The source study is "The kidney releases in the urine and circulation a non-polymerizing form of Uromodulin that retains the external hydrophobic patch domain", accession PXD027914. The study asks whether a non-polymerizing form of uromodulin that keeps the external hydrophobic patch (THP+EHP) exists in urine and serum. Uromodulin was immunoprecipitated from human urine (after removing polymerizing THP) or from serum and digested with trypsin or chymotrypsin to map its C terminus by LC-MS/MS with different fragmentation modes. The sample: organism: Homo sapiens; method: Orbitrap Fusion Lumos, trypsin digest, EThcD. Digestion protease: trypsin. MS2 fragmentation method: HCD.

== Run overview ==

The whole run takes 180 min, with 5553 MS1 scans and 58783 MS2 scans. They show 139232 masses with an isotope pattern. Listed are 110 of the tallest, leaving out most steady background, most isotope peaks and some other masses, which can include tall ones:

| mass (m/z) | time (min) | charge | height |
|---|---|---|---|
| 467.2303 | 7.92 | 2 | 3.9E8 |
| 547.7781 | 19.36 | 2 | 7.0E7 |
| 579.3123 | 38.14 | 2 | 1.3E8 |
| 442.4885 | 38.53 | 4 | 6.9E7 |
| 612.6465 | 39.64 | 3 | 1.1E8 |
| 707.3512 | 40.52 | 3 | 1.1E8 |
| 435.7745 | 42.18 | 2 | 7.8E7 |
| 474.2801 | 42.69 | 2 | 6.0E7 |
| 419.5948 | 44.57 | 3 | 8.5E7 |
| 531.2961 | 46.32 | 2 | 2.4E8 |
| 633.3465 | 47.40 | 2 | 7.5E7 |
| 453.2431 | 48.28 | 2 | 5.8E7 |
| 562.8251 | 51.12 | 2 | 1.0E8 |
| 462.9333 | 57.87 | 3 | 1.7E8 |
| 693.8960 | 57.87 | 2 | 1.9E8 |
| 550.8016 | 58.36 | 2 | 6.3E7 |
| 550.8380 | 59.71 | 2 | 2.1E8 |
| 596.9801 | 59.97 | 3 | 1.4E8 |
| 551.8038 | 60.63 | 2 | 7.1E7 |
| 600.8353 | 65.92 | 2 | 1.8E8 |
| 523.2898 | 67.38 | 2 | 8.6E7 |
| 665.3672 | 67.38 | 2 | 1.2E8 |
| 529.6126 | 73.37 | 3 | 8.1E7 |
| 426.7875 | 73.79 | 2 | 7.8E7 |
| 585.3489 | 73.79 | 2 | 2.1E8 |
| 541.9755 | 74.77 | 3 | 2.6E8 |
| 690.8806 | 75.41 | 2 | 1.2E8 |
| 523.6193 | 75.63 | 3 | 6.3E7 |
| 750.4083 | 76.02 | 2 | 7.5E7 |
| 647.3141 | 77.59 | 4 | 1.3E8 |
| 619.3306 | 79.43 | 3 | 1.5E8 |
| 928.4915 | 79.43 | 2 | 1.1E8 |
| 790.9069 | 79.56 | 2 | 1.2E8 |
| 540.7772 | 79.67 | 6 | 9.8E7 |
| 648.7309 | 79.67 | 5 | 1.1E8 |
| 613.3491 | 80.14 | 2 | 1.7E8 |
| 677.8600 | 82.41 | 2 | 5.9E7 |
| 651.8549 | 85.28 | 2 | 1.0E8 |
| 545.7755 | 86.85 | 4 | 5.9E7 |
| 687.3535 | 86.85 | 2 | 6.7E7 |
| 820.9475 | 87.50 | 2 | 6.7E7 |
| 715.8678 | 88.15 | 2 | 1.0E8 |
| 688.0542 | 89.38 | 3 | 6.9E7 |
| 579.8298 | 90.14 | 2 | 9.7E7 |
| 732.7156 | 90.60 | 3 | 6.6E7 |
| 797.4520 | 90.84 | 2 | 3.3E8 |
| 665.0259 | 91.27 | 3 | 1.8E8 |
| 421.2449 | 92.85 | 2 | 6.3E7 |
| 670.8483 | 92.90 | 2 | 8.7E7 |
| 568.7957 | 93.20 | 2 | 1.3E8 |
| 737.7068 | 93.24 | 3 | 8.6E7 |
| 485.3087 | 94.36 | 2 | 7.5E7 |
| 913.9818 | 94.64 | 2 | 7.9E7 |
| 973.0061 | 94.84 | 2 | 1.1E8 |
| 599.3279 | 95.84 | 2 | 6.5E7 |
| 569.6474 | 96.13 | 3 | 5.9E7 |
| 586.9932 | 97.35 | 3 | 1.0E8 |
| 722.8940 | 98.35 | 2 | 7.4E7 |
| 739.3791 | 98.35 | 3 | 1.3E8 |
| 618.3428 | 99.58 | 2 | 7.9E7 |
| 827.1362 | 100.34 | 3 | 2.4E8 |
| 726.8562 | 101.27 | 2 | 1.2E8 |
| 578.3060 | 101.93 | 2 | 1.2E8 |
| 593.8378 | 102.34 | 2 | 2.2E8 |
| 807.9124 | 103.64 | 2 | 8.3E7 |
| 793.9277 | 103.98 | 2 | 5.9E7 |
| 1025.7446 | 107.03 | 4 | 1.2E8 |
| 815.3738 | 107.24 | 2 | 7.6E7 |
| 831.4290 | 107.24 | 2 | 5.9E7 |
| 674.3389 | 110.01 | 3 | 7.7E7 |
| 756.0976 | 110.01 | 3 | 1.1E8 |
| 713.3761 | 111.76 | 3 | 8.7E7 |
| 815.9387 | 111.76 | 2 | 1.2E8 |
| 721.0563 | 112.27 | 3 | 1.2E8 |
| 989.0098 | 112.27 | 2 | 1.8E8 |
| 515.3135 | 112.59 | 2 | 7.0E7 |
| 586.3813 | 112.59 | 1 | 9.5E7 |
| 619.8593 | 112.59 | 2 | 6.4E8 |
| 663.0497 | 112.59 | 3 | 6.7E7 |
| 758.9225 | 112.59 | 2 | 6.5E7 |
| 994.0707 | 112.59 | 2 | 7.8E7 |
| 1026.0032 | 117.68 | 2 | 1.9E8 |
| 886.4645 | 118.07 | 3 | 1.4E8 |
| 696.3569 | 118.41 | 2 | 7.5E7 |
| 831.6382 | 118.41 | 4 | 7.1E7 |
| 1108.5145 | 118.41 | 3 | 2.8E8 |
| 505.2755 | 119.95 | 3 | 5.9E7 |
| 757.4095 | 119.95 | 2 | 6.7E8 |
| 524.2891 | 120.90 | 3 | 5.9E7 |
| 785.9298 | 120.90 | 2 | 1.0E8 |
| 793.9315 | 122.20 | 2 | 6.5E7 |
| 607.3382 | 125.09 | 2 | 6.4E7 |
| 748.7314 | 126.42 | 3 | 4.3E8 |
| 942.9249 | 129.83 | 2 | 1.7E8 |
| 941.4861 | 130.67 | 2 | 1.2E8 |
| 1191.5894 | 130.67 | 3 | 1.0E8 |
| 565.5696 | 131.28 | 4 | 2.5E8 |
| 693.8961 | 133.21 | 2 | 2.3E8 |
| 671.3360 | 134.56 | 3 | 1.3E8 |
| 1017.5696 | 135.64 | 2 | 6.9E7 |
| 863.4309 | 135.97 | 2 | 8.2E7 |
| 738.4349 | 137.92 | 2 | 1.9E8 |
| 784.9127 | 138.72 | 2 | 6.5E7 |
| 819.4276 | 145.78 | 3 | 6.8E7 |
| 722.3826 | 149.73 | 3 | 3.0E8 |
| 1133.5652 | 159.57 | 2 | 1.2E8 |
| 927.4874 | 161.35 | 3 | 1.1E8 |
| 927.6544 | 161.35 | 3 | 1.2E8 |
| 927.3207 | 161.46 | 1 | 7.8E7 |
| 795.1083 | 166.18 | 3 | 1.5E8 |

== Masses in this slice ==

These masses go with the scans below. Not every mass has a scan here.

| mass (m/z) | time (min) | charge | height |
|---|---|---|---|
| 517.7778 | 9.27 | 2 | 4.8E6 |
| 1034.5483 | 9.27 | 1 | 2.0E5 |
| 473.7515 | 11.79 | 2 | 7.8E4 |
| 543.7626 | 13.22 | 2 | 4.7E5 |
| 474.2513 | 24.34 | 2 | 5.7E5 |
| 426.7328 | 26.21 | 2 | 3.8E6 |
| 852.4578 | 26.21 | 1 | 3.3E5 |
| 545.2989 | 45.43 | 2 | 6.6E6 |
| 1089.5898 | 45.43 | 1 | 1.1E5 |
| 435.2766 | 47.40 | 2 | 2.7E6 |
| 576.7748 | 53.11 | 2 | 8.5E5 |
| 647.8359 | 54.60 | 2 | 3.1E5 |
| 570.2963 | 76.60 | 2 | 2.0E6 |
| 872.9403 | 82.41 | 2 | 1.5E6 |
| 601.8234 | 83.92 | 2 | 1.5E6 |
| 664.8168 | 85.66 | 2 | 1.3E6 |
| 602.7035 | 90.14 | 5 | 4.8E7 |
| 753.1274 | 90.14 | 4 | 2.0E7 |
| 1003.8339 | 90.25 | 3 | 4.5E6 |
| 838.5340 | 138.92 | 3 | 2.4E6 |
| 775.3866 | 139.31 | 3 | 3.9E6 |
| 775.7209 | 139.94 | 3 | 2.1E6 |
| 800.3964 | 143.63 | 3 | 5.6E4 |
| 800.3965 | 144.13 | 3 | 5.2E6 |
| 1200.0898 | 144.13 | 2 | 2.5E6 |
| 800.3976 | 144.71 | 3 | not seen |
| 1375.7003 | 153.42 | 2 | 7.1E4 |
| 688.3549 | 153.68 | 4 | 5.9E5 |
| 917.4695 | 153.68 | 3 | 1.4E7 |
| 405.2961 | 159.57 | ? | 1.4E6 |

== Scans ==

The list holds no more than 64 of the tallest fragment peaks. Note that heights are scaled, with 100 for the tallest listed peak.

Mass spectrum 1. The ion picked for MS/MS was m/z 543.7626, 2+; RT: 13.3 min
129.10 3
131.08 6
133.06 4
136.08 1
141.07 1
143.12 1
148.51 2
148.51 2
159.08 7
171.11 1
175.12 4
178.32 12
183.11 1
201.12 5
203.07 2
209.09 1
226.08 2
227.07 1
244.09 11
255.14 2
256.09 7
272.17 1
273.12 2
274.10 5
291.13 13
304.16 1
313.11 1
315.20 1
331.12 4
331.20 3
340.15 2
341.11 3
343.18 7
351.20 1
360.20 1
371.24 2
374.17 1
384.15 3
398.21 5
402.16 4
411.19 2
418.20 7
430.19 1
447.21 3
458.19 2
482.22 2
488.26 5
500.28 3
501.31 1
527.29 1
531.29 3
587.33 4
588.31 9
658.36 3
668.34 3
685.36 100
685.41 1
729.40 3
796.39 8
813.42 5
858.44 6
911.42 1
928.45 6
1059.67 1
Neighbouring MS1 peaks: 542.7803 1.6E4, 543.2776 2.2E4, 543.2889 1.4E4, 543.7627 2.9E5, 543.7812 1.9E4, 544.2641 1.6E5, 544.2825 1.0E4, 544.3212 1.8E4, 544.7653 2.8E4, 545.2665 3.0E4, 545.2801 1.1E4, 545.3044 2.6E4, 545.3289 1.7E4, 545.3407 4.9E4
What it could be:
* ASDQPGLNER | 99%
Labelled peaks: 131.08 = a2; 141.07 = b2-H2O; 143.12 = internal GL-CO; 159.08 = b2; 171.11 = internal GL; 175.12 = y1; 203.07 = internal SD; 244.09 = internal DQ; 256.09 = b3-H2O; 274.10 = b3; 304.16 = y2; 313.11 = internal SDQ-H2O; 331.12 = internal SDQ; 343.18 = y6²⁺; 374.17 = a4; 384.15 = b4-H2O; 398.21 = y7-H2O²⁺; 402.16 = b4; 418.20 = y3; 531.29 = y4; 588.31 = y5; 668.34 = y6-NH3; 685.36 = y6; 796.39 = y7-NH3; 813.42 = y7; 911.42 = y8-NH3; 928.45 = y8

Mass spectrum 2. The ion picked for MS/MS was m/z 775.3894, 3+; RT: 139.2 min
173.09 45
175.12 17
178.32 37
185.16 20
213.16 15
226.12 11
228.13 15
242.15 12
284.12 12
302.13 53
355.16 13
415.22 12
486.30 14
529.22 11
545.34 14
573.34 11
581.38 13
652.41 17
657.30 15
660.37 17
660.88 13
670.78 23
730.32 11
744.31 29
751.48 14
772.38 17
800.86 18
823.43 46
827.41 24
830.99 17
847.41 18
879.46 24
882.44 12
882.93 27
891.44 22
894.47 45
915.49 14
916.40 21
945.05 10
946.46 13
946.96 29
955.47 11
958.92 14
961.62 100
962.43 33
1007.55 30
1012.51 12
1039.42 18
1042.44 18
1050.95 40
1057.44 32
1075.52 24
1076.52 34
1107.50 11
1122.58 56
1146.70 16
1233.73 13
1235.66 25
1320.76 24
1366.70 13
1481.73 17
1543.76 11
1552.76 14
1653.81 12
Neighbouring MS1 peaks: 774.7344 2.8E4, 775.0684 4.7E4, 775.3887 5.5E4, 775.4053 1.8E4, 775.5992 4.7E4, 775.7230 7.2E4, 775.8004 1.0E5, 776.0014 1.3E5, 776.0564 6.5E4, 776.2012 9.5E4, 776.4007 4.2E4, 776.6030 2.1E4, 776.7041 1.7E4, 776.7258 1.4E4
What it could be:
* TAELQQTADMLDLAYDELKR | 99%
Labelled peaks: 173.09 = b2; 175.12 = y1; 242.15 = internal LQ; 284.12 = b3-H2O; 302.13 = b3; 415.22 = b4; 545.34 = y4; 660.37 = y5; 772.38 = b7; 823.43 = y6; 827.41 = y14²⁺; 882.44 = y15-H2O²⁺; 882.93 = y15-NH3²⁺; 891.44 = y15²⁺; 894.47 = y7; 946.46 = y16-H2O²⁺; 946.96 = y16-NH3²⁺; 955.47 = y16²⁺; 1007.55 = y8; 1075.52 = b19²⁺; 1076.52 = y18²⁺; 1122.58 = y9; 1235.66 = y10; 1366.70 = y11; 1481.73 = y12; 1552.76 = y13; 1653.81 = y14
Probably mixed in: GTEHRDEMTPEGFLSNNAGGILGGISSGQPIVAHLALK (5+, m/z 775.60): 581.38 = y5; 652.41 = y6; 751.48 = y7; 961.62 = y9; 1057.44 = b9; 1146.70 = y11; 1233.73 = y12; 1320.76 = y13

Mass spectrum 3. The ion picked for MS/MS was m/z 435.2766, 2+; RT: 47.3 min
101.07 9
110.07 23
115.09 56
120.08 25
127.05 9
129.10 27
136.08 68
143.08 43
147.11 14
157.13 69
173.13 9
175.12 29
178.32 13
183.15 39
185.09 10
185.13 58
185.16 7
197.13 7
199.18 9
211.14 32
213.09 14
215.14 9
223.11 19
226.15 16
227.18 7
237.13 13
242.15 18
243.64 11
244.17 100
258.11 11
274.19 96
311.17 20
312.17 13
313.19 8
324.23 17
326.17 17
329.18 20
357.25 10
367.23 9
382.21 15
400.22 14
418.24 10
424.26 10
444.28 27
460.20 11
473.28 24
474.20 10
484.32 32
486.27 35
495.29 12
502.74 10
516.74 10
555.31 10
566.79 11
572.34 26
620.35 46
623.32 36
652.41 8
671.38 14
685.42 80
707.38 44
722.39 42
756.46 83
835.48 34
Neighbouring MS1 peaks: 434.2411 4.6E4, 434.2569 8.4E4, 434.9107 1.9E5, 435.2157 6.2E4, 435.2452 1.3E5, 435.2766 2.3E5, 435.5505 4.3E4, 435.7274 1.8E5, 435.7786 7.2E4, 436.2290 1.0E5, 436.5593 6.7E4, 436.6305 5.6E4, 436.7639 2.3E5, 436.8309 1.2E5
What it could be:
* IALQSLPK | 99%
Labelled peaks: 101.07 = immonium Q; 129.10 = y1-H2O; 147.11 = y1; 157.13 = a2; 185.13 = b2; 226.15 = y2-H2O; 244.17 = y2; 311.17 = internal LQS-H2O; 313.19 = internal ALQ; 329.18 = internal LQS; 357.25 = y3; 400.22 = internal ALQS; 444.28 = y4; 495.29 = b5-H2O; 555.31 = y5-NH3; 572.34 = y5; 685.42 = y6; 756.46 = y7
Probably mixed in: AADPIIVHPDVR (3+, m/z 434.91): 143.08 = b2; 175.12 = y1; 258.11 = b3; 274.19 = y2; 486.27 = y4; 623.32 = y5; 722.39 = y6; 835.48 = y7

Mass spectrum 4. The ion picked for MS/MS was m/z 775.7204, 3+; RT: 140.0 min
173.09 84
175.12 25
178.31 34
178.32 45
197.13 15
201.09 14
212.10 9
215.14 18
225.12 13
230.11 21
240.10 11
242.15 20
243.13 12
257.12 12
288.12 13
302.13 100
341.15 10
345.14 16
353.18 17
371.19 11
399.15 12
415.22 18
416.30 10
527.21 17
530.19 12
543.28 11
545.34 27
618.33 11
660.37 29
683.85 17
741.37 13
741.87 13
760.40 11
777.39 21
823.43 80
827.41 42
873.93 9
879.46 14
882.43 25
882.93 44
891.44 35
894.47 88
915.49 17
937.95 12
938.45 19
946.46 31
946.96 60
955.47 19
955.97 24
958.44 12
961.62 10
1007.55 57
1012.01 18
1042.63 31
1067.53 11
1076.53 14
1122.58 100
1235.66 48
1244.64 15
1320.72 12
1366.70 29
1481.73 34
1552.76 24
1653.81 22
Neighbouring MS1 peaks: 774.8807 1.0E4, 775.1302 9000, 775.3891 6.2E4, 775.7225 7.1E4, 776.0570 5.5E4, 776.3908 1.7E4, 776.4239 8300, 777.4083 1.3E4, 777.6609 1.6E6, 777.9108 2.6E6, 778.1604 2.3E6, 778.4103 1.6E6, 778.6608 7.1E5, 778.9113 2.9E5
What it could be:
* TAELQQTADMLDLAYDELKR picked at isotope +1 | 99%
Labelled peaks: 173.09 = b2; 175.12 = y1; 201.09 = internal AE; 212.10 = internal QT-H2O; 215.14 = internal EL-CO; 225.12 = internal EL-H2O; 230.11 = internal QT; 242.15 = internal LQ; 243.13 = internal EL; 257.12 = internal QQ; 288.12 = internal TAD; 302.13 = b3; 353.18 = internal ELQ-H2O; 371.19 = internal ELQ; 415.22 = b4; 416.30 = y3; 543.28 = b5; 545.34 = y4; 618.33 = y10²⁺; 660.37 = y5; 683.85 = y11²⁺; 741.37 = y12²⁺; 741.87 = y12²⁺ M+1; 823.43 = y6; 827.41 = y14²⁺; 882.43 = y15-H2O²⁺; 882.93 = y15-NH3²⁺; 891.44 = y15²⁺; 894.47 = y7; 946.46 = y16-H2O²⁺; 946.96 = y16-NH3²⁺; 955.47 = y16²⁺; 955.97 = y16²⁺ M+1; 958.44 = b9; 1007.55 = y8; 1012.01 = y17²⁺; 1067.53 = y18-H2O²⁺; 1076.53 = y18²⁺; 1122.58 = y9; 1235.66 = y10; 1366.70 = y11; 1481.73 = y12; 1552.76 = y13; 1653.81 = y14

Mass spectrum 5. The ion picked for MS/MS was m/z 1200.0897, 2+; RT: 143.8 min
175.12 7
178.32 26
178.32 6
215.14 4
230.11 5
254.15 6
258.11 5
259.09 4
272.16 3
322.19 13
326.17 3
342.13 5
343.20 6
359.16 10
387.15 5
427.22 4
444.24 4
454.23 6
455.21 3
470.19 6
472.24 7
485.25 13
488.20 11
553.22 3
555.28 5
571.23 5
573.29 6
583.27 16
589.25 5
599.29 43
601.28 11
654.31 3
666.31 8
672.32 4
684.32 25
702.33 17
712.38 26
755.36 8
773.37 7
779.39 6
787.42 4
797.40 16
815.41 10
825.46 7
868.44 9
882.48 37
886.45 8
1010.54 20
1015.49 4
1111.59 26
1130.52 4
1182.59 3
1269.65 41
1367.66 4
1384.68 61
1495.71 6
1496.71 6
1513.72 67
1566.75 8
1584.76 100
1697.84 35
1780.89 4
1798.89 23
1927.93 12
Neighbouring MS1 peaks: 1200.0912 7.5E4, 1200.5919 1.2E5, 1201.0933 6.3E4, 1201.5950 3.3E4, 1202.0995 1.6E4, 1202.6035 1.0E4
What it could be:
* LTGAEETLAEDASTQGLINYFR | 99%
Labelled peaks: 175.12 = y1; 215.14 = b2; 230.11 = internal TQ; 254.15 = b3-H2O; 258.11 = internal GAE; 259.09 = internal EE; 272.16 = b3; 322.19 = y2; 343.20 = b4; 359.16 = internal TGAE; 387.15 = internal GAEE; 444.24 = a5; 454.23 = b5-H2O; 472.24 = b5; 485.25 = y3; 573.29 = a6; 583.27 = b6-H2O; 599.29 = y4; 601.28 = b6; 684.32 = b7-H2O; 702.33 = b7; 712.38 = y5; 787.42 = a8; 797.40 = b8-H2O; 815.41 = b8; 825.46 = y6; 868.44 = b9-H2O; 882.48 = y7; 886.45 = b9; 1010.54 = y8; 1015.49 = b10; 1111.59 = y9; 1130.52 = b11; 1269.65 = y11; 1367.66 = y12-NH3; 1384.68 = y12; 1495.71 = y13-H2O; 1496.71 = y13-NH3; 1513.72 = y13; 1566.75 = y14-H2O; 1584.76 = y14; 1697.84 = y15; 1780.89 = y16-H2O; 1798.89 = y16; 1927.93 = y17

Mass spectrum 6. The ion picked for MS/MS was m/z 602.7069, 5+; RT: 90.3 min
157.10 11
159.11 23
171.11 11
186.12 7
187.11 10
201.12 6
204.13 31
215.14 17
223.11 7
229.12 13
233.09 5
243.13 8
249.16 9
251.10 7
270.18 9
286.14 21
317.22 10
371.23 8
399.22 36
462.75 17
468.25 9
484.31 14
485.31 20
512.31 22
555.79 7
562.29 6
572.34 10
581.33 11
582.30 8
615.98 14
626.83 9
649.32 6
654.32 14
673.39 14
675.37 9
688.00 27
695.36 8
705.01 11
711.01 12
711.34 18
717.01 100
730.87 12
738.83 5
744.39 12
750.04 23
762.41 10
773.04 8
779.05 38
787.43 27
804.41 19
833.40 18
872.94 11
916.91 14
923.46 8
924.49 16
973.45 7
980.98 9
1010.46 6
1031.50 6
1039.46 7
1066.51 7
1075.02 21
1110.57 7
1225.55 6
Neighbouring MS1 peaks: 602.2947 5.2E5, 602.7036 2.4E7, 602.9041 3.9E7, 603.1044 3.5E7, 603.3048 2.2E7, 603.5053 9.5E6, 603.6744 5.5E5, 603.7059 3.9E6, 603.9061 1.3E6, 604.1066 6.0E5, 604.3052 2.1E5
What it could be:
* LGVEIYSVSTDTHFAHAAWHNTSPAIGK | 90%
Labelled peaks: 157.10 = internal GV; 159.11 = y3²⁺; 171.11 = b2; 186.12 = y2-H2O; 187.11 = y2-NH3; 201.12 = internal VE-CO; 204.13 = y2; 215.14 = internal EI-CO; 223.11 = internal YS-CO; 229.12 = internal VE; 233.09 = internal YS-H2O; 243.13 = internal EI; 251.10 = internal YS; 270.18 = b3; 286.14 = internal GVE; 317.22 = y3; 371.23 = y4-NH3; 399.22 = b4; 462.75 = y9²⁺; 484.31 = a5; 485.31 = y5; 512.31 = b5; 555.79 = y10²⁺; 572.34 = y6; 582.30 = y16³⁺; 615.98 = y17³⁺; 626.83 = y12²⁺; 654.32 = y18³⁺; 673.39 = y7; 675.37 = b6; 688.00 = y19³⁺; 695.36 = y13²⁺; 717.01 = y20³⁺; 730.87 = y14²⁺; 744.39 = b7-H2O; 750.04 = y21³⁺; 762.41 = b7; 779.05 = y22³⁺; 787.43 = y8; 804.41 = y15²⁺; 833.40 = y23³⁺; 872.94 = y16²⁺; 923.46 = y17²⁺; 924.49 = y9; 980.98 = y18²⁺; 1031.50 = y19²⁺; 1066.51 = y20-NH3²⁺; 1075.02 = y20²⁺; 1110.57 = y10

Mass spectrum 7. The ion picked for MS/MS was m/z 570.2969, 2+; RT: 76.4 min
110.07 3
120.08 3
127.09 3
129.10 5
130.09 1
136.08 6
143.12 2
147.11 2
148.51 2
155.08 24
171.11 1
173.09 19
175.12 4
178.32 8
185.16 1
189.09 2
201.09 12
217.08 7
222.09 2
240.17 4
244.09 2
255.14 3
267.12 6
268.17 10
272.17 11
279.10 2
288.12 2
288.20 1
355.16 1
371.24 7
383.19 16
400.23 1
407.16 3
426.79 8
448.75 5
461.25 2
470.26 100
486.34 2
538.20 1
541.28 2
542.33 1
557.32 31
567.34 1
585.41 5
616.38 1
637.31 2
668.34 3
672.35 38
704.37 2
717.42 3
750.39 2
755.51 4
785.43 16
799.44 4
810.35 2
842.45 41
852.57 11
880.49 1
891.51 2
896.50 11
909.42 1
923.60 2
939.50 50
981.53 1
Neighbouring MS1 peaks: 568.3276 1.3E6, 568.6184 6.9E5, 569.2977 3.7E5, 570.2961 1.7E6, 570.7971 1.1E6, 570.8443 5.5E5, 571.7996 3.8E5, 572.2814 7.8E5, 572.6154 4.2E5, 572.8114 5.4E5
What it could be:
* AEPGIDWVPR | 99%
Labelled peaks: 127.09 = internal PG-CO; 143.12 = internal GI-CO; 155.08 = internal PG; 171.11 = internal GI; 173.09 = a2; 175.12 = y1; 201.09 = b2; 255.14 = y2-NH3; 268.17 = internal PGI; 272.17 = y2; 355.16 = b4; 371.24 = y3; 383.19 = internal PGID; 461.25 = y8-H2O²⁺; 470.26 = y8²⁺; 557.32 = y4; 668.34 = internal PGIDWV; 672.35 = y5; 785.43 = y6; 842.45 = y7; 939.50 = y8

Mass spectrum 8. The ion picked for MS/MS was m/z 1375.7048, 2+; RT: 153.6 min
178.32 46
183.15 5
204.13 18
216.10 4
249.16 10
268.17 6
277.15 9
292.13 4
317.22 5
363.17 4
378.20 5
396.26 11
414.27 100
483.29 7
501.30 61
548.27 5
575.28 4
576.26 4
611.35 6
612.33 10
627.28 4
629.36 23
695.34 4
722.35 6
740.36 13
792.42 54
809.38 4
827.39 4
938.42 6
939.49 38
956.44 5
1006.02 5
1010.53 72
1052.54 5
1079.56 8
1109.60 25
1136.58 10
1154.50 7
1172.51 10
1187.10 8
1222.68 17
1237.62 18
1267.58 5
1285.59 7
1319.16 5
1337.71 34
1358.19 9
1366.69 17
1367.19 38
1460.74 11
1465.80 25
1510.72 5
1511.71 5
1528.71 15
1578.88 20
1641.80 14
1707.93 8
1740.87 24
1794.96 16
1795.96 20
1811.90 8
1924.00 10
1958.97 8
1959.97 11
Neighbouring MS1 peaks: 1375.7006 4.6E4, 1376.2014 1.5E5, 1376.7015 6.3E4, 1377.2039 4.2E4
What it could be:
* LYTTNFSESELKDLVAFYQSPLGK | 99%
Labelled peaks: 204.13 = y2; 216.10 = internal TN; 249.16 = a2; 268.17 = internal PLG; 277.15 = b2; 292.13 = internal YQ; 317.22 = y3; 363.17 = internal TNF; 378.20 = b3; 396.26 = y4-H2O; 414.27 = y4; 483.29 = y5-H2O; 501.30 = y5; 575.28 = b5-H2O; 576.26 = b5-NH3; 611.35 = y6-H2O; 612.33 = y6-NH3; 629.36 = y6; 722.35 = b6-H2O; 740.36 = b6; 792.42 = y7; 809.38 = b7-H2O; 827.39 = b7; 938.42 = b8-H2O; 939.49 = y8; 956.44 = b8; 1006.02 = y18²⁺; 1010.53 = y9; 1079.56 = y19²⁺; 1109.60 = y10; 1136.58 = y20²⁺; 1154.50 = b10-H2O; 1172.51 = b10; 1187.10 = y21²⁺; 1222.68 = y11; 1237.62 = y22²⁺; 1267.58 = b11-H2O; 1285.59 = b11; 1319.16 = y23²⁺; 1337.71 = y12; 1366.69 = prec-H2O²⁺; 1367.19 = prec-NH3²⁺; 1465.80 = y13; 1528.71 = b13; 1578.88 = y14; 1641.80 = b14; 1707.93 = y15; 1740.87 = b15; 1794.96 = y16; 1795.96 = y16 M+1; 1811.90 = b16; 1924.00 = y17; 1958.97 = b17; 1959.97 = b17 M+1

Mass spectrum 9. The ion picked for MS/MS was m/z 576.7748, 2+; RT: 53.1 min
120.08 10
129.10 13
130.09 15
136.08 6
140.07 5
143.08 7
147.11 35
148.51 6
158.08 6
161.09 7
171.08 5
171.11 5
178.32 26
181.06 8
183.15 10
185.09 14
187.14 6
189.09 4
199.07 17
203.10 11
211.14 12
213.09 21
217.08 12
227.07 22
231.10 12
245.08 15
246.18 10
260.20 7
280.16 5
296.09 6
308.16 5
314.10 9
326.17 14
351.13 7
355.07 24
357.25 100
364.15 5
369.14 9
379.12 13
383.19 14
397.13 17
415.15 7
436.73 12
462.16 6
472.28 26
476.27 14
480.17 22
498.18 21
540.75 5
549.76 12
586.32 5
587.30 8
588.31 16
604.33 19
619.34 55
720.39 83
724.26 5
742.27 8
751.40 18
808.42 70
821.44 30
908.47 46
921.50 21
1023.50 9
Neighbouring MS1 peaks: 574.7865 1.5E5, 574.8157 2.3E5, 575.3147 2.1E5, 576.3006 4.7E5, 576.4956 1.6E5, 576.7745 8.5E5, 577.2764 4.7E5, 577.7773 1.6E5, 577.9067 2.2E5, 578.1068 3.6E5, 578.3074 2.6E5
What it could be:
* EDSTTFDPIK | 99%
Labelled peaks: 120.08 = immonium F; 129.10 = y1-H2O; 130.09 = y1-NH3; 147.11 = y1; 161.09 = internal ST-CO; 171.08 = internal ST-H2O; 183.15 = internal PI-CO; 185.09 = internal DP-CO; 189.09 = internal ST; 203.10 = internal TT; 211.14 = internal PI; 213.09 = internal DP; 217.08 = a2; 227.07 = b2-H2O; 245.08 = b2; 260.20 = y2; 314.10 = b3-H2O; 326.17 = internal DPI; 357.25 = y3; 364.15 = internal TFD; 415.15 = b4-H2O; 472.28 = y4; 619.34 = y5; 720.39 = y6; 821.44 = y7; 908.47 = y8; 1023.50 = y9

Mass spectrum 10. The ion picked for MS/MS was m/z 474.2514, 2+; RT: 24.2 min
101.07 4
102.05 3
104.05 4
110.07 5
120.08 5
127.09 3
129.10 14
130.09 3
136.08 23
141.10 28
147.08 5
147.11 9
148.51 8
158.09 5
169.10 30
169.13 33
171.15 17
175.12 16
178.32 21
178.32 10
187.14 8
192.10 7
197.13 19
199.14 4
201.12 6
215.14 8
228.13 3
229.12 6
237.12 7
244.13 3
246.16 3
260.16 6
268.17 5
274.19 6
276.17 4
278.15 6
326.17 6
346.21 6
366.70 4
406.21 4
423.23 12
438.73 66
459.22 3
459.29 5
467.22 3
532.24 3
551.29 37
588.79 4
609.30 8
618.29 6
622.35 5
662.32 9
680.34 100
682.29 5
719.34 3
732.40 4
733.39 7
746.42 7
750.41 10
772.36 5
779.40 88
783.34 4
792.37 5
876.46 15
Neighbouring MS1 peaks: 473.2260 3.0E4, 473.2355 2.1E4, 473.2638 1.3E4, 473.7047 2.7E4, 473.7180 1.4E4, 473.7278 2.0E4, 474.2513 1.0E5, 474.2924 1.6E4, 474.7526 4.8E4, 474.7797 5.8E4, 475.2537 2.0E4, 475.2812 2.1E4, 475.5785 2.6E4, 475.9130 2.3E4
What it could be:
* APVEQFTR | 99%
Labelled peaks: 101.07 = immonium Q; 102.05 = immonium E; 120.08 = immonium F; 141.10 = a2; 158.09 = y1-NH3; 169.10 = b2; 169.13 = internal PV-CO; 175.12 = y1; 197.13 = internal PV; 201.12 = internal VE-CO; 229.12 = internal VE; 268.17 = b3; 276.17 = y2; 326.17 = internal PVE; 406.21 = y3-NH3; 423.23 = y3; 438.73 = y7²⁺; 551.29 = y4; 662.32 = y5-H2O; 680.34 = y5; 779.40 = y6; 876.46 = y7
Probably mixed in: VVQYLAQK (2+, m/z 474.78): 147.11 = y1; 199.14 = b2; 346.21 = y3; 459.29 = y4; 622.35 = y5; 750.41 = y6

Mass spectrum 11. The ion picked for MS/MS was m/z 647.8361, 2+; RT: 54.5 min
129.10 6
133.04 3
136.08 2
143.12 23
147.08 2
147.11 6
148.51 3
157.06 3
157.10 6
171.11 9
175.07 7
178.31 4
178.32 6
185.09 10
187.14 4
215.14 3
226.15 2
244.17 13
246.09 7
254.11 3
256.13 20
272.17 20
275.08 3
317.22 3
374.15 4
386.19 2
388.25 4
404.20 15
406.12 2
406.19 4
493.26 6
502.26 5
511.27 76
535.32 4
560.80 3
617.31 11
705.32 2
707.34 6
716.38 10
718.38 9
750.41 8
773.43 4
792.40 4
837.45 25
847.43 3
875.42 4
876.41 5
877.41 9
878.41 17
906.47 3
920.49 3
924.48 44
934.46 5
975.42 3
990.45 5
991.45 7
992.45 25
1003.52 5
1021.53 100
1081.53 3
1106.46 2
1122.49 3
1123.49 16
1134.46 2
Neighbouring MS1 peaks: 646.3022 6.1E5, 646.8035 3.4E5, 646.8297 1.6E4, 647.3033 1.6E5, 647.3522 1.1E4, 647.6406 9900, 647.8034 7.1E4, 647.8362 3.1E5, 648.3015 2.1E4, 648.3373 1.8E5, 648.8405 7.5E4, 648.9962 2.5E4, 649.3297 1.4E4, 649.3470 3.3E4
What it could be:
* SSVPSSTNFAGLK | 99%
Labelled peaks: 129.10 = y1-H2O; 147.08 = a2; 147.11 = y1; 157.06 = b2-H2O; 157.10 = internal PS-CO; 175.07 = b2; 185.09 = internal PS; 256.13 = b3-H2O; 317.22 = y3; 388.25 = y4; 502.26 = y10-H2O²⁺; 511.27 = y10²⁺; 535.32 = y5; 560.80 = y11²⁺; 750.41 = y7; 837.45 = y8; 906.47 = y9-H2O; 924.48 = y9; 1003.52 = y10-H2O; 1021.53 = y10
Probably mixed in: GIMNC[Carbamidomethyl]VNVC[Carbamidomethyl]PK (2+, m/z 646.30): 171.11 = b2; 244.17 = y2; 404.20 = y3; 617.31 = y5; 716.38 = y6; 876.41 = y7; 990.45 = y8

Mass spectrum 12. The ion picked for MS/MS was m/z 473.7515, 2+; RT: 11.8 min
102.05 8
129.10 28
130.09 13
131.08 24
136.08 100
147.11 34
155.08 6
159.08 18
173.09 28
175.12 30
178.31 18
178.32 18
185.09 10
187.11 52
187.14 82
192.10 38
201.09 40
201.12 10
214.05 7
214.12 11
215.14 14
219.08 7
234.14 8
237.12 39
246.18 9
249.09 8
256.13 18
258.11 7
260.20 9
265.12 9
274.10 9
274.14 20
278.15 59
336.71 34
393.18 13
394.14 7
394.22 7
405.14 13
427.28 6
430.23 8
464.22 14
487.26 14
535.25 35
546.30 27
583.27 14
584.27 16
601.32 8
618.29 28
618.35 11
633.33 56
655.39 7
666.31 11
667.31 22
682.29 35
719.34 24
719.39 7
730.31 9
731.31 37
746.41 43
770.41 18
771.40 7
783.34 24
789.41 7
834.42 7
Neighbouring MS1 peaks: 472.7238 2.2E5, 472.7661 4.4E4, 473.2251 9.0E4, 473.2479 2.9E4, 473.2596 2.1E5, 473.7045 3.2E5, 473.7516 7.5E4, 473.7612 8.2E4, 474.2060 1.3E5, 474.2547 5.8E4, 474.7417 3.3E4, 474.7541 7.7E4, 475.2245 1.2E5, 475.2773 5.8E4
What it could be:
* AELSATQAR | 75%
* something unlisted | 25%
Labelled peaks: 102.05 = immonium E; 173.09 = a2; 175.12 = y1; 201.09 = b2; 546.30 = y5; 633.33 = y6; 746.41 = y7

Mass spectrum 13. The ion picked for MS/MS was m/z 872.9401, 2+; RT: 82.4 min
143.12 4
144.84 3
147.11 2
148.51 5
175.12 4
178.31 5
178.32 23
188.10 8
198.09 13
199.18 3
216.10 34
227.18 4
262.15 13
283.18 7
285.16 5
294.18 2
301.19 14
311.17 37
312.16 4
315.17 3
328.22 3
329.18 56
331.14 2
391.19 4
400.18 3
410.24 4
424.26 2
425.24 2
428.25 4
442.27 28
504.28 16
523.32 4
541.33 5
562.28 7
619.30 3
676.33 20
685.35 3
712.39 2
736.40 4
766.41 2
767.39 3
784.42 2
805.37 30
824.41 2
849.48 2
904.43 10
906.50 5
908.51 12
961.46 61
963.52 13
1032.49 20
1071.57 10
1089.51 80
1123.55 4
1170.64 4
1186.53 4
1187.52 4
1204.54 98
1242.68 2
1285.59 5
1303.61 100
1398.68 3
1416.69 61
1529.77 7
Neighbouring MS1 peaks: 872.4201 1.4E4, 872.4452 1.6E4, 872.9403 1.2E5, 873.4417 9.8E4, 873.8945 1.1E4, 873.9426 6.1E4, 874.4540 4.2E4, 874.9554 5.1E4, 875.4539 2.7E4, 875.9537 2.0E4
What it could be: unknown

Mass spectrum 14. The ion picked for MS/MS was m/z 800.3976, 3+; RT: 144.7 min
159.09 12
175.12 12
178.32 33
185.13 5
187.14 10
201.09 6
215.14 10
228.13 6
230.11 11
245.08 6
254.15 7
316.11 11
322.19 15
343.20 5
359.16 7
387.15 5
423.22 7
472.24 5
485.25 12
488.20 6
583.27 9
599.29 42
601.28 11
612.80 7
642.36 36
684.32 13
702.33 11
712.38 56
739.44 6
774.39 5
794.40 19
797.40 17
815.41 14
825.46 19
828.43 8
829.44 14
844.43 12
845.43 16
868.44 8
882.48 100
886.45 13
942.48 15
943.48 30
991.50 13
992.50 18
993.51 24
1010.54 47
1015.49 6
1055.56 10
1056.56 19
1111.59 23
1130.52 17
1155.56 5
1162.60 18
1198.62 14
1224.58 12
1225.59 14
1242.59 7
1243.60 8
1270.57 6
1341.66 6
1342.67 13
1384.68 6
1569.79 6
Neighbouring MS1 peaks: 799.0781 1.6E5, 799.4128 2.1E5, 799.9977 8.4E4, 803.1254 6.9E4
Same neutral mass as scan 5, in a different charge state. The peaks in common include scan 5's y3, y4, y5, y6, y7, y8, y9 and y12.
What it could be:
* LTGAEETLAEDASTQGLINYFR | 99%
Labelled peaks: 175.12 = y1; 185.13 = internal LA; 187.14 = a2; 201.09 = internal AE; 215.14 = b2; 228.13 = internal IN; 230.11 = internal TQ; 245.08 = internal ED; 254.15 = b3-H2O; 316.11 = internal AED; 322.19 = y2; 343.20 = b4; 359.16 = internal TGAE; 387.15 = internal GAEE; 472.24 = b5; 485.25 = y3; 583.27 = b6-H2O; 599.29 = y4; 601.28 = b6; 684.32 = b7-H2O; 702.33 = b7; 712.38 = y5; 797.40 = b8-H2O; 815.41 = b8; 825.46 = y6; 868.44 = b9-H2O; 882.48 = y7; 886.45 = b9; 993.51 = y8-NH3; 1010.54 = y8; 1015.49 = b10; 1111.59 = y9; 1130.52 = b11; 1198.62 = y10; 1270.57 = b13-H2O; 1384.68 = y12
Probably mixed in: RPEYINAFYSVINWPEVAAR (3+, m/z 799.08): 642.36 = y6; 828.43 = y7; 844.43 = b7; 942.48 = y8; 991.50 = b8; 1055.56 = y9

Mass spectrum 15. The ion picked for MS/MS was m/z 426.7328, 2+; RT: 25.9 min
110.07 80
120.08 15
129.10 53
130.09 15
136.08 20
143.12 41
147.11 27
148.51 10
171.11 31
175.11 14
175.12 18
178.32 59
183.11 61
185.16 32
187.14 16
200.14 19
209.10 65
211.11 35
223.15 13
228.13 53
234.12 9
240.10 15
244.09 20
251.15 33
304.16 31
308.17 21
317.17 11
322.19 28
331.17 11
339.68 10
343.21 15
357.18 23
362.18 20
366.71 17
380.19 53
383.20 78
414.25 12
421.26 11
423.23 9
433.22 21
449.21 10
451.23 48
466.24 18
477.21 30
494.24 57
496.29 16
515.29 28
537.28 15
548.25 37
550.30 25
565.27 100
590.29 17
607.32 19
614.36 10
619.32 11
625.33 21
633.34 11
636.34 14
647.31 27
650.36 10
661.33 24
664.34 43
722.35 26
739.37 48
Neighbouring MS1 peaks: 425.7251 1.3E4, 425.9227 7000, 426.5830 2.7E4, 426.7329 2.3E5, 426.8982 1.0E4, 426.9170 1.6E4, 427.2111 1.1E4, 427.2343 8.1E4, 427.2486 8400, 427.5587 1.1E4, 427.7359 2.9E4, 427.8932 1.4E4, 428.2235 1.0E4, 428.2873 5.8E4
What it could be:
* LNELHAVG | 99%
Labelled peaks: 110.07 = immonium H; 175.11 = y2; 200.14 = a2; 211.11 = b2-NH3; 228.13 = b2; 304.16 = b5²⁺; 308.17 = internal HAV; 322.19 = internal LHA; 331.17 = b6-NH3²⁺; 339.68 = b6²⁺; 357.18 = b3; 362.18 = internal ELH-H2O; 380.19 = internal ELH; 383.20 = y4; 421.26 = internal LHAV; 451.23 = internal ELHA; 494.24 = internal NELH; 496.29 = y5; 590.29 = b5-NH3; 607.32 = b5; 625.33 = y6; 661.33 = b6-NH3; 722.35 = y7-NH3; 739.37 = y7

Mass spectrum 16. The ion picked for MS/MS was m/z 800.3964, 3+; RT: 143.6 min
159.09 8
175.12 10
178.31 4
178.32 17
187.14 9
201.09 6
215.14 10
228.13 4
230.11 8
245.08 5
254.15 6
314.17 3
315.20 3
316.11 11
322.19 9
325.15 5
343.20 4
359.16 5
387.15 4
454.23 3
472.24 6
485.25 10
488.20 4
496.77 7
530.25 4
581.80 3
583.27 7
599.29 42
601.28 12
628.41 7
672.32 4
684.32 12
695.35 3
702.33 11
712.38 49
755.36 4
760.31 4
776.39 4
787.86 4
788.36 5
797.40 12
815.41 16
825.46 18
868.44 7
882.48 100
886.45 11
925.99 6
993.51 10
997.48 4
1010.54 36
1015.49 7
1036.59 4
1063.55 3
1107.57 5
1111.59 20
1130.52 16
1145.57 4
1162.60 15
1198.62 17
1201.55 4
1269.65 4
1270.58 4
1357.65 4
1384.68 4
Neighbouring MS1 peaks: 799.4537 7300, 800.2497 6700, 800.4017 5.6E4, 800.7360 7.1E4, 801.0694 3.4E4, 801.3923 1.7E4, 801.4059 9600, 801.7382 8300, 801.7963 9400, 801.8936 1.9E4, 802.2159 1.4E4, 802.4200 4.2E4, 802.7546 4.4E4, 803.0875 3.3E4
The same neutral mass as scan 5, at another charge and at about the same time. Shared peaks include scan 5's y4, y5, y6, y7, y8, y9, y11 and y12.
What it could be:
* LTGAEETLAEDASTQGLINYFR | 99%
Labelled peaks: 175.12 = y1; 187.14 = a2; 201.09 = internal AE; 215.14 = b2; 228.13 = internal IN; 230.11 = internal TQ; 245.08 = internal ED; 254.15 = b3-H2O; 314.17 = internal LAE; 315.20 = a4; 316.11 = internal AED; 322.19 = y2; 343.20 = b4; 359.16 = internal TGAE; 387.15 = internal GAEE; 454.23 = b5-H2O; 472.24 = b5; 485.25 = y3; 583.27 = b6-H2O; 599.29 = y4; 601.28 = b6; 684.32 = b7-H2O; 695.35 = y5-NH3; 702.33 = b7; 712.38 = y5; 797.40 = b8-H2O; 815.41 = b8; 825.46 = y6; 868.44 = b9-H2O; 882.48 = y7; 886.45 = b9; 993.51 = y8-NH3; 997.48 = b10-H2O; 1010.54 = y8; 1015.49 = b10; 1111.59 = y9; 1130.52 = b11; 1198.62 = y10; 1201.55 = b12; 1269.65 = y11; 1270.58 = b13-H2O; 1384.68 = y12

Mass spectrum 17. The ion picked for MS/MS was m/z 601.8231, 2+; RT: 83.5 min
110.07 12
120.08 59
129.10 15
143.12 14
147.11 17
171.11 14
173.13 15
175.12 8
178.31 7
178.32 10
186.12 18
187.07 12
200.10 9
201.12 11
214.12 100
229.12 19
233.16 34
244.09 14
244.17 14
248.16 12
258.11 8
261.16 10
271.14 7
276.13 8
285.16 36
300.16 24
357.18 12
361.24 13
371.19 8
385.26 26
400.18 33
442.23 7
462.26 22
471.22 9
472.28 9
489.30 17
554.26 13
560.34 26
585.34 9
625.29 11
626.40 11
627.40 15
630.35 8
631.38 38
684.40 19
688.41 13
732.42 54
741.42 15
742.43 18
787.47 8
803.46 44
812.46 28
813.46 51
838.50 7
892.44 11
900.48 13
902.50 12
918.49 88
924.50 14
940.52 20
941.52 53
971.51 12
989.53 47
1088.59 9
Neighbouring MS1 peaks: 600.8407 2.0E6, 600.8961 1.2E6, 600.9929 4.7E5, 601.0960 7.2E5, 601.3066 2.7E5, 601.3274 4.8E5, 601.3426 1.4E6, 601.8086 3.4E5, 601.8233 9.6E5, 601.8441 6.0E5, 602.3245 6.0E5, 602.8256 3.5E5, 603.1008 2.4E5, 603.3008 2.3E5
What it could be: unidentified

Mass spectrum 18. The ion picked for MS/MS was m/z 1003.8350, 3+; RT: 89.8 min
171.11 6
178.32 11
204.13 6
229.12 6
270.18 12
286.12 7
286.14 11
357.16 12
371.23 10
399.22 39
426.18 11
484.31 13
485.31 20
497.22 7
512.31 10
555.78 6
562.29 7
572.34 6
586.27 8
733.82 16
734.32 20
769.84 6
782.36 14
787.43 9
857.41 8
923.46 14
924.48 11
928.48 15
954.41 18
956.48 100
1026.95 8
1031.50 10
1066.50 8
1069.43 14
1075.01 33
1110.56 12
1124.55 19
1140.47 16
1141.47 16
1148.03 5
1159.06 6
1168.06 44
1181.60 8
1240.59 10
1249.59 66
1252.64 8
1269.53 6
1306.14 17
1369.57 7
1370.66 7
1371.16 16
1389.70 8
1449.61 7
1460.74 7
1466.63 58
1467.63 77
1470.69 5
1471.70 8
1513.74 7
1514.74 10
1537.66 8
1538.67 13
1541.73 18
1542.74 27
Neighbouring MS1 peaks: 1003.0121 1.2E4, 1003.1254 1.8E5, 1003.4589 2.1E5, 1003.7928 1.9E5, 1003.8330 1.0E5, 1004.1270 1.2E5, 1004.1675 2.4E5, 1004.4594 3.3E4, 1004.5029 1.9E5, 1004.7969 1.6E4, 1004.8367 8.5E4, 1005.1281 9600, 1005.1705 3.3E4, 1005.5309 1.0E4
The same neutral mass as scan 6, at another charge and at about the same time. Shared peaks include scan 6's y5, y6, y8, y9, y10, y17²⁺, y19²⁺ and y20²⁺.
What it could be:
* LGVEIYSVSTDTHFAHAAWHNTSPAIGK | 99%
Labelled peaks: 171.11 = b2; 204.13 = y2; 270.18 = b3; 286.14 = internal GVE; 371.23 = y4-NH3; 399.22 = b4; 484.31 = a5; 485.31 = y5; 512.31 = b5; 572.34 = y6; 787.43 = y8; 923.46 = y17²⁺; 924.48 = y9; 1031.50 = y19²⁺; 1066.50 = y20-NH3²⁺; 1075.01 = y20²⁺; 1110.56 = y10; 1124.55 = y21²⁺; 1159.06 = y22-H2O²⁺; 1168.06 = y22²⁺; 1181.60 = y11; 1240.59 = y23-H2O²⁺; 1249.59 = y23²⁺; 1252.64 = y12; 1306.14 = y24²⁺; 1370.66 = y25²⁺; 1371.16 = y25²⁺ M+1; 1389.70 = y13; 1460.74 = y14
Probably mixed in: TGQLDRDAVPGMASAAPTQADGDWNSYGR (3+, m/z 1003.13): 782.36 = y6; 857.41 = b8; 954.41 = y8; 956.48 = b9; 1069.43 = y9; 1140.47 = y10; 1369.57 = y12; 1466.63 = y13; 1470.69 = b15; 1537.66 = y14; 1541.73 = b16

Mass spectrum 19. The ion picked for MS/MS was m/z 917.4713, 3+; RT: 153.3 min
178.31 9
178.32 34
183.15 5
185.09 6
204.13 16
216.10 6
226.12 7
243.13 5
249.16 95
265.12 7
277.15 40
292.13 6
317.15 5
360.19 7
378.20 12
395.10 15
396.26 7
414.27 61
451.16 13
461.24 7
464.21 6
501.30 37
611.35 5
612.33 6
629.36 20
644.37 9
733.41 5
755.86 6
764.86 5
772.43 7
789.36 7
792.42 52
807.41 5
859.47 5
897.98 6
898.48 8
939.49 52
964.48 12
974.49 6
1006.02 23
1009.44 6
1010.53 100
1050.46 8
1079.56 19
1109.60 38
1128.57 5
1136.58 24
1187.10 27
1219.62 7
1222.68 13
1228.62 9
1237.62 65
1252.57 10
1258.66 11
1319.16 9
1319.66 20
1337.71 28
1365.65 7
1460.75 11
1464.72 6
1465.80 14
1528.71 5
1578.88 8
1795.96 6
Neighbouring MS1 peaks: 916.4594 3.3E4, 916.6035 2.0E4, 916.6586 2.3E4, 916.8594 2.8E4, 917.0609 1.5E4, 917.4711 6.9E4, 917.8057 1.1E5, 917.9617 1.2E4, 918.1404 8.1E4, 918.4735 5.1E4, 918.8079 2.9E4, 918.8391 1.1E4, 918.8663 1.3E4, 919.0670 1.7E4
The same neutral mass as scan 8, at another charge and at about the same time. The peaks in common include scan 8's y13, y14, y18²⁺, y19²⁺, y20²⁺, y21²⁺, y22²⁺ and y23²⁺.
What it could be:
* LYTTNFSESELKDLVAFYQSPLGK | 99%
Labelled peaks: 185.09 = internal SP; 204.13 = y2; 216.10 = internal TN; 243.13 = internal EL; 249.16 = a2; 265.12 = internal YT; 277.15 = b2; 292.13 = internal YQ; 317.15 = internal TTN; 360.19 = b3-H2O; 378.20 = b3; 396.26 = y4-H2O; 414.27 = y4; 461.24 = b4-H2O; 464.21 = internal TTNF; 501.30 = y5; 611.35 = y6-H2O; 612.33 = y6-NH3; 629.36 = y6; 733.41 = y13²⁺; 755.86 = b13-H2O²⁺; 764.86 = b13²⁺; 792.42 = y7; 897.98 = y16²⁺; 898.48 = y16²⁺ M+1; 939.49 = y8; 1006.02 = y18²⁺; 1010.53 = y9; 1079.56 = y19²⁺; 1109.60 = y10; 1136.58 = y20²⁺; 1187.10 = y21²⁺; 1222.68 = y11; 1228.62 = y22-H2O²⁺; 1237.62 = y22²⁺; 1319.16 = y23²⁺; 1319.66 = y23²⁺ M+1; 1337.71 = y12; 1465.80 = y13; 1528.71 = b13; 1578.88 = y14

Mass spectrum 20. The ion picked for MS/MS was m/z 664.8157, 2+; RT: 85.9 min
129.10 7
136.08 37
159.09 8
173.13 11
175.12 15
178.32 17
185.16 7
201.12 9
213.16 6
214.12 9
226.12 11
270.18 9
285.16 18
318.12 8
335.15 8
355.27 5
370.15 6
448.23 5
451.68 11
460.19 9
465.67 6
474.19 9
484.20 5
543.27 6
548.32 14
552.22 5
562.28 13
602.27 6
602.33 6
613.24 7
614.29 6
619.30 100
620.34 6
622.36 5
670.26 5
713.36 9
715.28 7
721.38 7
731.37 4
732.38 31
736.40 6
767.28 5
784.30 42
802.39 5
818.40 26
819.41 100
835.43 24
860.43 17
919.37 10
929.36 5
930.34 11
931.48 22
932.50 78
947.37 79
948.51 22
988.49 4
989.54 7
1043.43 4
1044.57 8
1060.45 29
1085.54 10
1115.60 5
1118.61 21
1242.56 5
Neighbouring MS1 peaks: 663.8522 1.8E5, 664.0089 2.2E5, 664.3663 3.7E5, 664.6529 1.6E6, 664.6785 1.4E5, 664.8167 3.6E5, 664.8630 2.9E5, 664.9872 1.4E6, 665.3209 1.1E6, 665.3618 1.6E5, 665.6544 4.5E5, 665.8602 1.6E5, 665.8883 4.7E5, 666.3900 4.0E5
What it could be:
* ENPQFVEYFR | 85%
* something unlisted | 15%
Labelled peaks: 136.08 = immonium Y; 175.12 = y1; 543.27 = y8²⁺; 614.29 = y4; 713.36 = y5; 860.43 = y6; 988.49 = y7; 1085.54 = y8
Probably mixed in: TMHNEGNYIISLGNLC[Carbamidomethyl]R (3+, m/z 664.65): 335.15 = y2; 370.15 = b3; 448.23 = y3; 484.20 = b4; 562.28 = y4; 613.24 = b5; 619.30 = y5; 670.26 = b6; 732.38 = y6; 784.30 = b7; 819.41 = y7; 932.50 = y8; 947.37 = b8; 1060.45 = b9

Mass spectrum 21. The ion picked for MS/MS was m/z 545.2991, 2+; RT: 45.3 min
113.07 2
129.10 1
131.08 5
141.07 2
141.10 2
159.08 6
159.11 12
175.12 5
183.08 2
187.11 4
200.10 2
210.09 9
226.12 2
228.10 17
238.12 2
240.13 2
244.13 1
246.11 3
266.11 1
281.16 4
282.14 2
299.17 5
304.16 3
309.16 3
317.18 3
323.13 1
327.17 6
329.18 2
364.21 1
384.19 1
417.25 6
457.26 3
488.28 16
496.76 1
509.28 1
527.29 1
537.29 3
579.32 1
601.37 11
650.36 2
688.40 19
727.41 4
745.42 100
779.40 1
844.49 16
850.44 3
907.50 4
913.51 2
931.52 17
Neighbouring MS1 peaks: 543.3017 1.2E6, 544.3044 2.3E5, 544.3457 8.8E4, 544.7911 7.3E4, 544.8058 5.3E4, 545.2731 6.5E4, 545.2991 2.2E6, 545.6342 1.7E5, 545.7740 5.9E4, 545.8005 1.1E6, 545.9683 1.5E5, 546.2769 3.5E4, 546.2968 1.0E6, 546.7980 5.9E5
What it could be:
* GTSVGSLAIER | 99%
Labelled peaks: 131.08 = a2; 141.07 = b2-H2O; 159.08 = b2; 159.11 = internal SV-CO; 175.12 = y1; 187.11 = internal SV; 226.12 = internal SVG-H2O; 228.10 = b3-H2O; 244.13 = internal SVG; 246.11 = b3; 304.16 = y2; 327.17 = b4-H2O; 329.18 = internal GSLA; 364.21 = y7-H2O²⁺; 384.19 = b5-H2O; 417.25 = y3; 457.26 = y9-H2O²⁺; 488.28 = y4; 601.37 = y5; 688.40 = y6; 727.41 = y7-H2O; 745.42 = y7; 844.49 = y8; 913.51 = y9-H2O; 931.52 = y9

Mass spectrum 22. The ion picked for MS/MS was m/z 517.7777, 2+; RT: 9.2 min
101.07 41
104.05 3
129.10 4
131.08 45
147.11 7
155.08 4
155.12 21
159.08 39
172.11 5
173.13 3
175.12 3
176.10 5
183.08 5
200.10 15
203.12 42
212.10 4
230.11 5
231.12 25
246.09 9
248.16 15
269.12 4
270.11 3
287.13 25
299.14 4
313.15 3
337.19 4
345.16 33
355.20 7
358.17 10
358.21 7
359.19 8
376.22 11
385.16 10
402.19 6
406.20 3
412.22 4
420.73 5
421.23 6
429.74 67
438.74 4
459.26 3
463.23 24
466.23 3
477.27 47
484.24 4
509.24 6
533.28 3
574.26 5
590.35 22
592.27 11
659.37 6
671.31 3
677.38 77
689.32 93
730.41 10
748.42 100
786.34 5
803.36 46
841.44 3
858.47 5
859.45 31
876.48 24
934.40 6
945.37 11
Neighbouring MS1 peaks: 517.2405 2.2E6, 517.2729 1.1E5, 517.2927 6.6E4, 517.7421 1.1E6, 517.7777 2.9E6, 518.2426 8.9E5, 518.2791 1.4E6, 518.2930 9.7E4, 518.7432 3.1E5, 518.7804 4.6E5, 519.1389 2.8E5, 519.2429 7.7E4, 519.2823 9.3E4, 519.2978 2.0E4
What it could be:
* SAQASLTQTK | 99%
Labelled peaks: 101.07 = immonium Q; 129.10 = y1-H2O; 131.08 = a2; 147.11 = y1; 159.08 = b2; 172.11 = internal AQ-CO; 200.10 = internal AQ; 212.10 = internal TQ-H2O; 230.11 = internal TQ; 248.16 = y2; 269.12 = b3-H2O; 270.11 = b3-NH3; 287.13 = b3; 358.17 = b4; 358.21 = y3-H2O; 359.19 = y3-NH3; 376.22 = y3; 429.74 = y8-H2O²⁺; 438.74 = y8²⁺; 459.26 = y4-H2O; 477.27 = y4; 590.35 = y5; 659.37 = y6-H2O; 677.38 = y6; 730.41 = y7-H2O; 748.42 = y7; 858.47 = y8-H2O; 859.45 = y8-NH3; 876.48 = y8
Probably mixed in: VMNPEGGSSR (2+, m/z 517.24): 175.12 = y1; 231.12 = b2; 406.20 = y4; 463.23 = y5; 592.27 = y6; 689.32 = y7; 803.36 = y8; 934.40 = y9

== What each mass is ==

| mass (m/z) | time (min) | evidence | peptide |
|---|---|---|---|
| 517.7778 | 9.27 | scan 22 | SAQASLTQTK |
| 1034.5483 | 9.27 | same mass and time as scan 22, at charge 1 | SAQASLTQTK |
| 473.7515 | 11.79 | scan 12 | AELSATQAR (uncertain) |
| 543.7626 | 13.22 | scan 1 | ASDQPGLNER |
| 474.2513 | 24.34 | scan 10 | APVEQFTR |
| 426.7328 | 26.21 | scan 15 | LNELHAVG |
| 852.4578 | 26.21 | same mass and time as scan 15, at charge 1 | LNELHAVG |
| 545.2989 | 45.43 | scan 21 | GTSVGSLAIER |
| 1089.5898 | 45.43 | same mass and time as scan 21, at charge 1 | GTSVGSLAIER |
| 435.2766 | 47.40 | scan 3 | IALQSLPK |
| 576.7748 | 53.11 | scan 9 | EDSTTFDPIK |
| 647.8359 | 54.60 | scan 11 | SSVPSSTNFAGLK |
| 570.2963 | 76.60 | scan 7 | AEPGIDWVPR |
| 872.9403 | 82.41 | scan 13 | unlabelled |
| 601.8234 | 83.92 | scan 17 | unlabelled |
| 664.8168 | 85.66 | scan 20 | ENPQFVEYFR |
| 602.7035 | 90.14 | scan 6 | LGVEIYSVSTDTHFAHAAWHNTSPAIGK |
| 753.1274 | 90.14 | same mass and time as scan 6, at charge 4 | LGVEIYSVSTDTHFAHAAWHNTSPAIGK |
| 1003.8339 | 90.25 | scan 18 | LGVEIYSVSTDTHFAHAAWHNTSPAIGK |
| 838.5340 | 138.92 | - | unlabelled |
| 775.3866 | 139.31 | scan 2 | TAELQQTADMLDLAYDELKR |
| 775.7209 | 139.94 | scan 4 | TAELQQTADMLDLAYDELKR picked at isotope +1 |
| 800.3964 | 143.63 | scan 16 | LTGAEETLAEDASTQGLINYFR |
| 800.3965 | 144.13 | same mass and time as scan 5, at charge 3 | LTGAEETLAEDASTQGLINYFR |
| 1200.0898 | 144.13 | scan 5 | LTGAEETLAEDASTQGLINYFR |
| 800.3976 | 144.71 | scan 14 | LTGAEETLAEDASTQGLINYFR |
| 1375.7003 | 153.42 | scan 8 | LYTTNFSESELKDLVAFYQSPLGK |
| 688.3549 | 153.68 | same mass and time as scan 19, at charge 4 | LYTTNFSESELKDLVAFYQSPLGK |
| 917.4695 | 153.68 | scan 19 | LYTTNFSESELKDLVAFYQSPLGK |
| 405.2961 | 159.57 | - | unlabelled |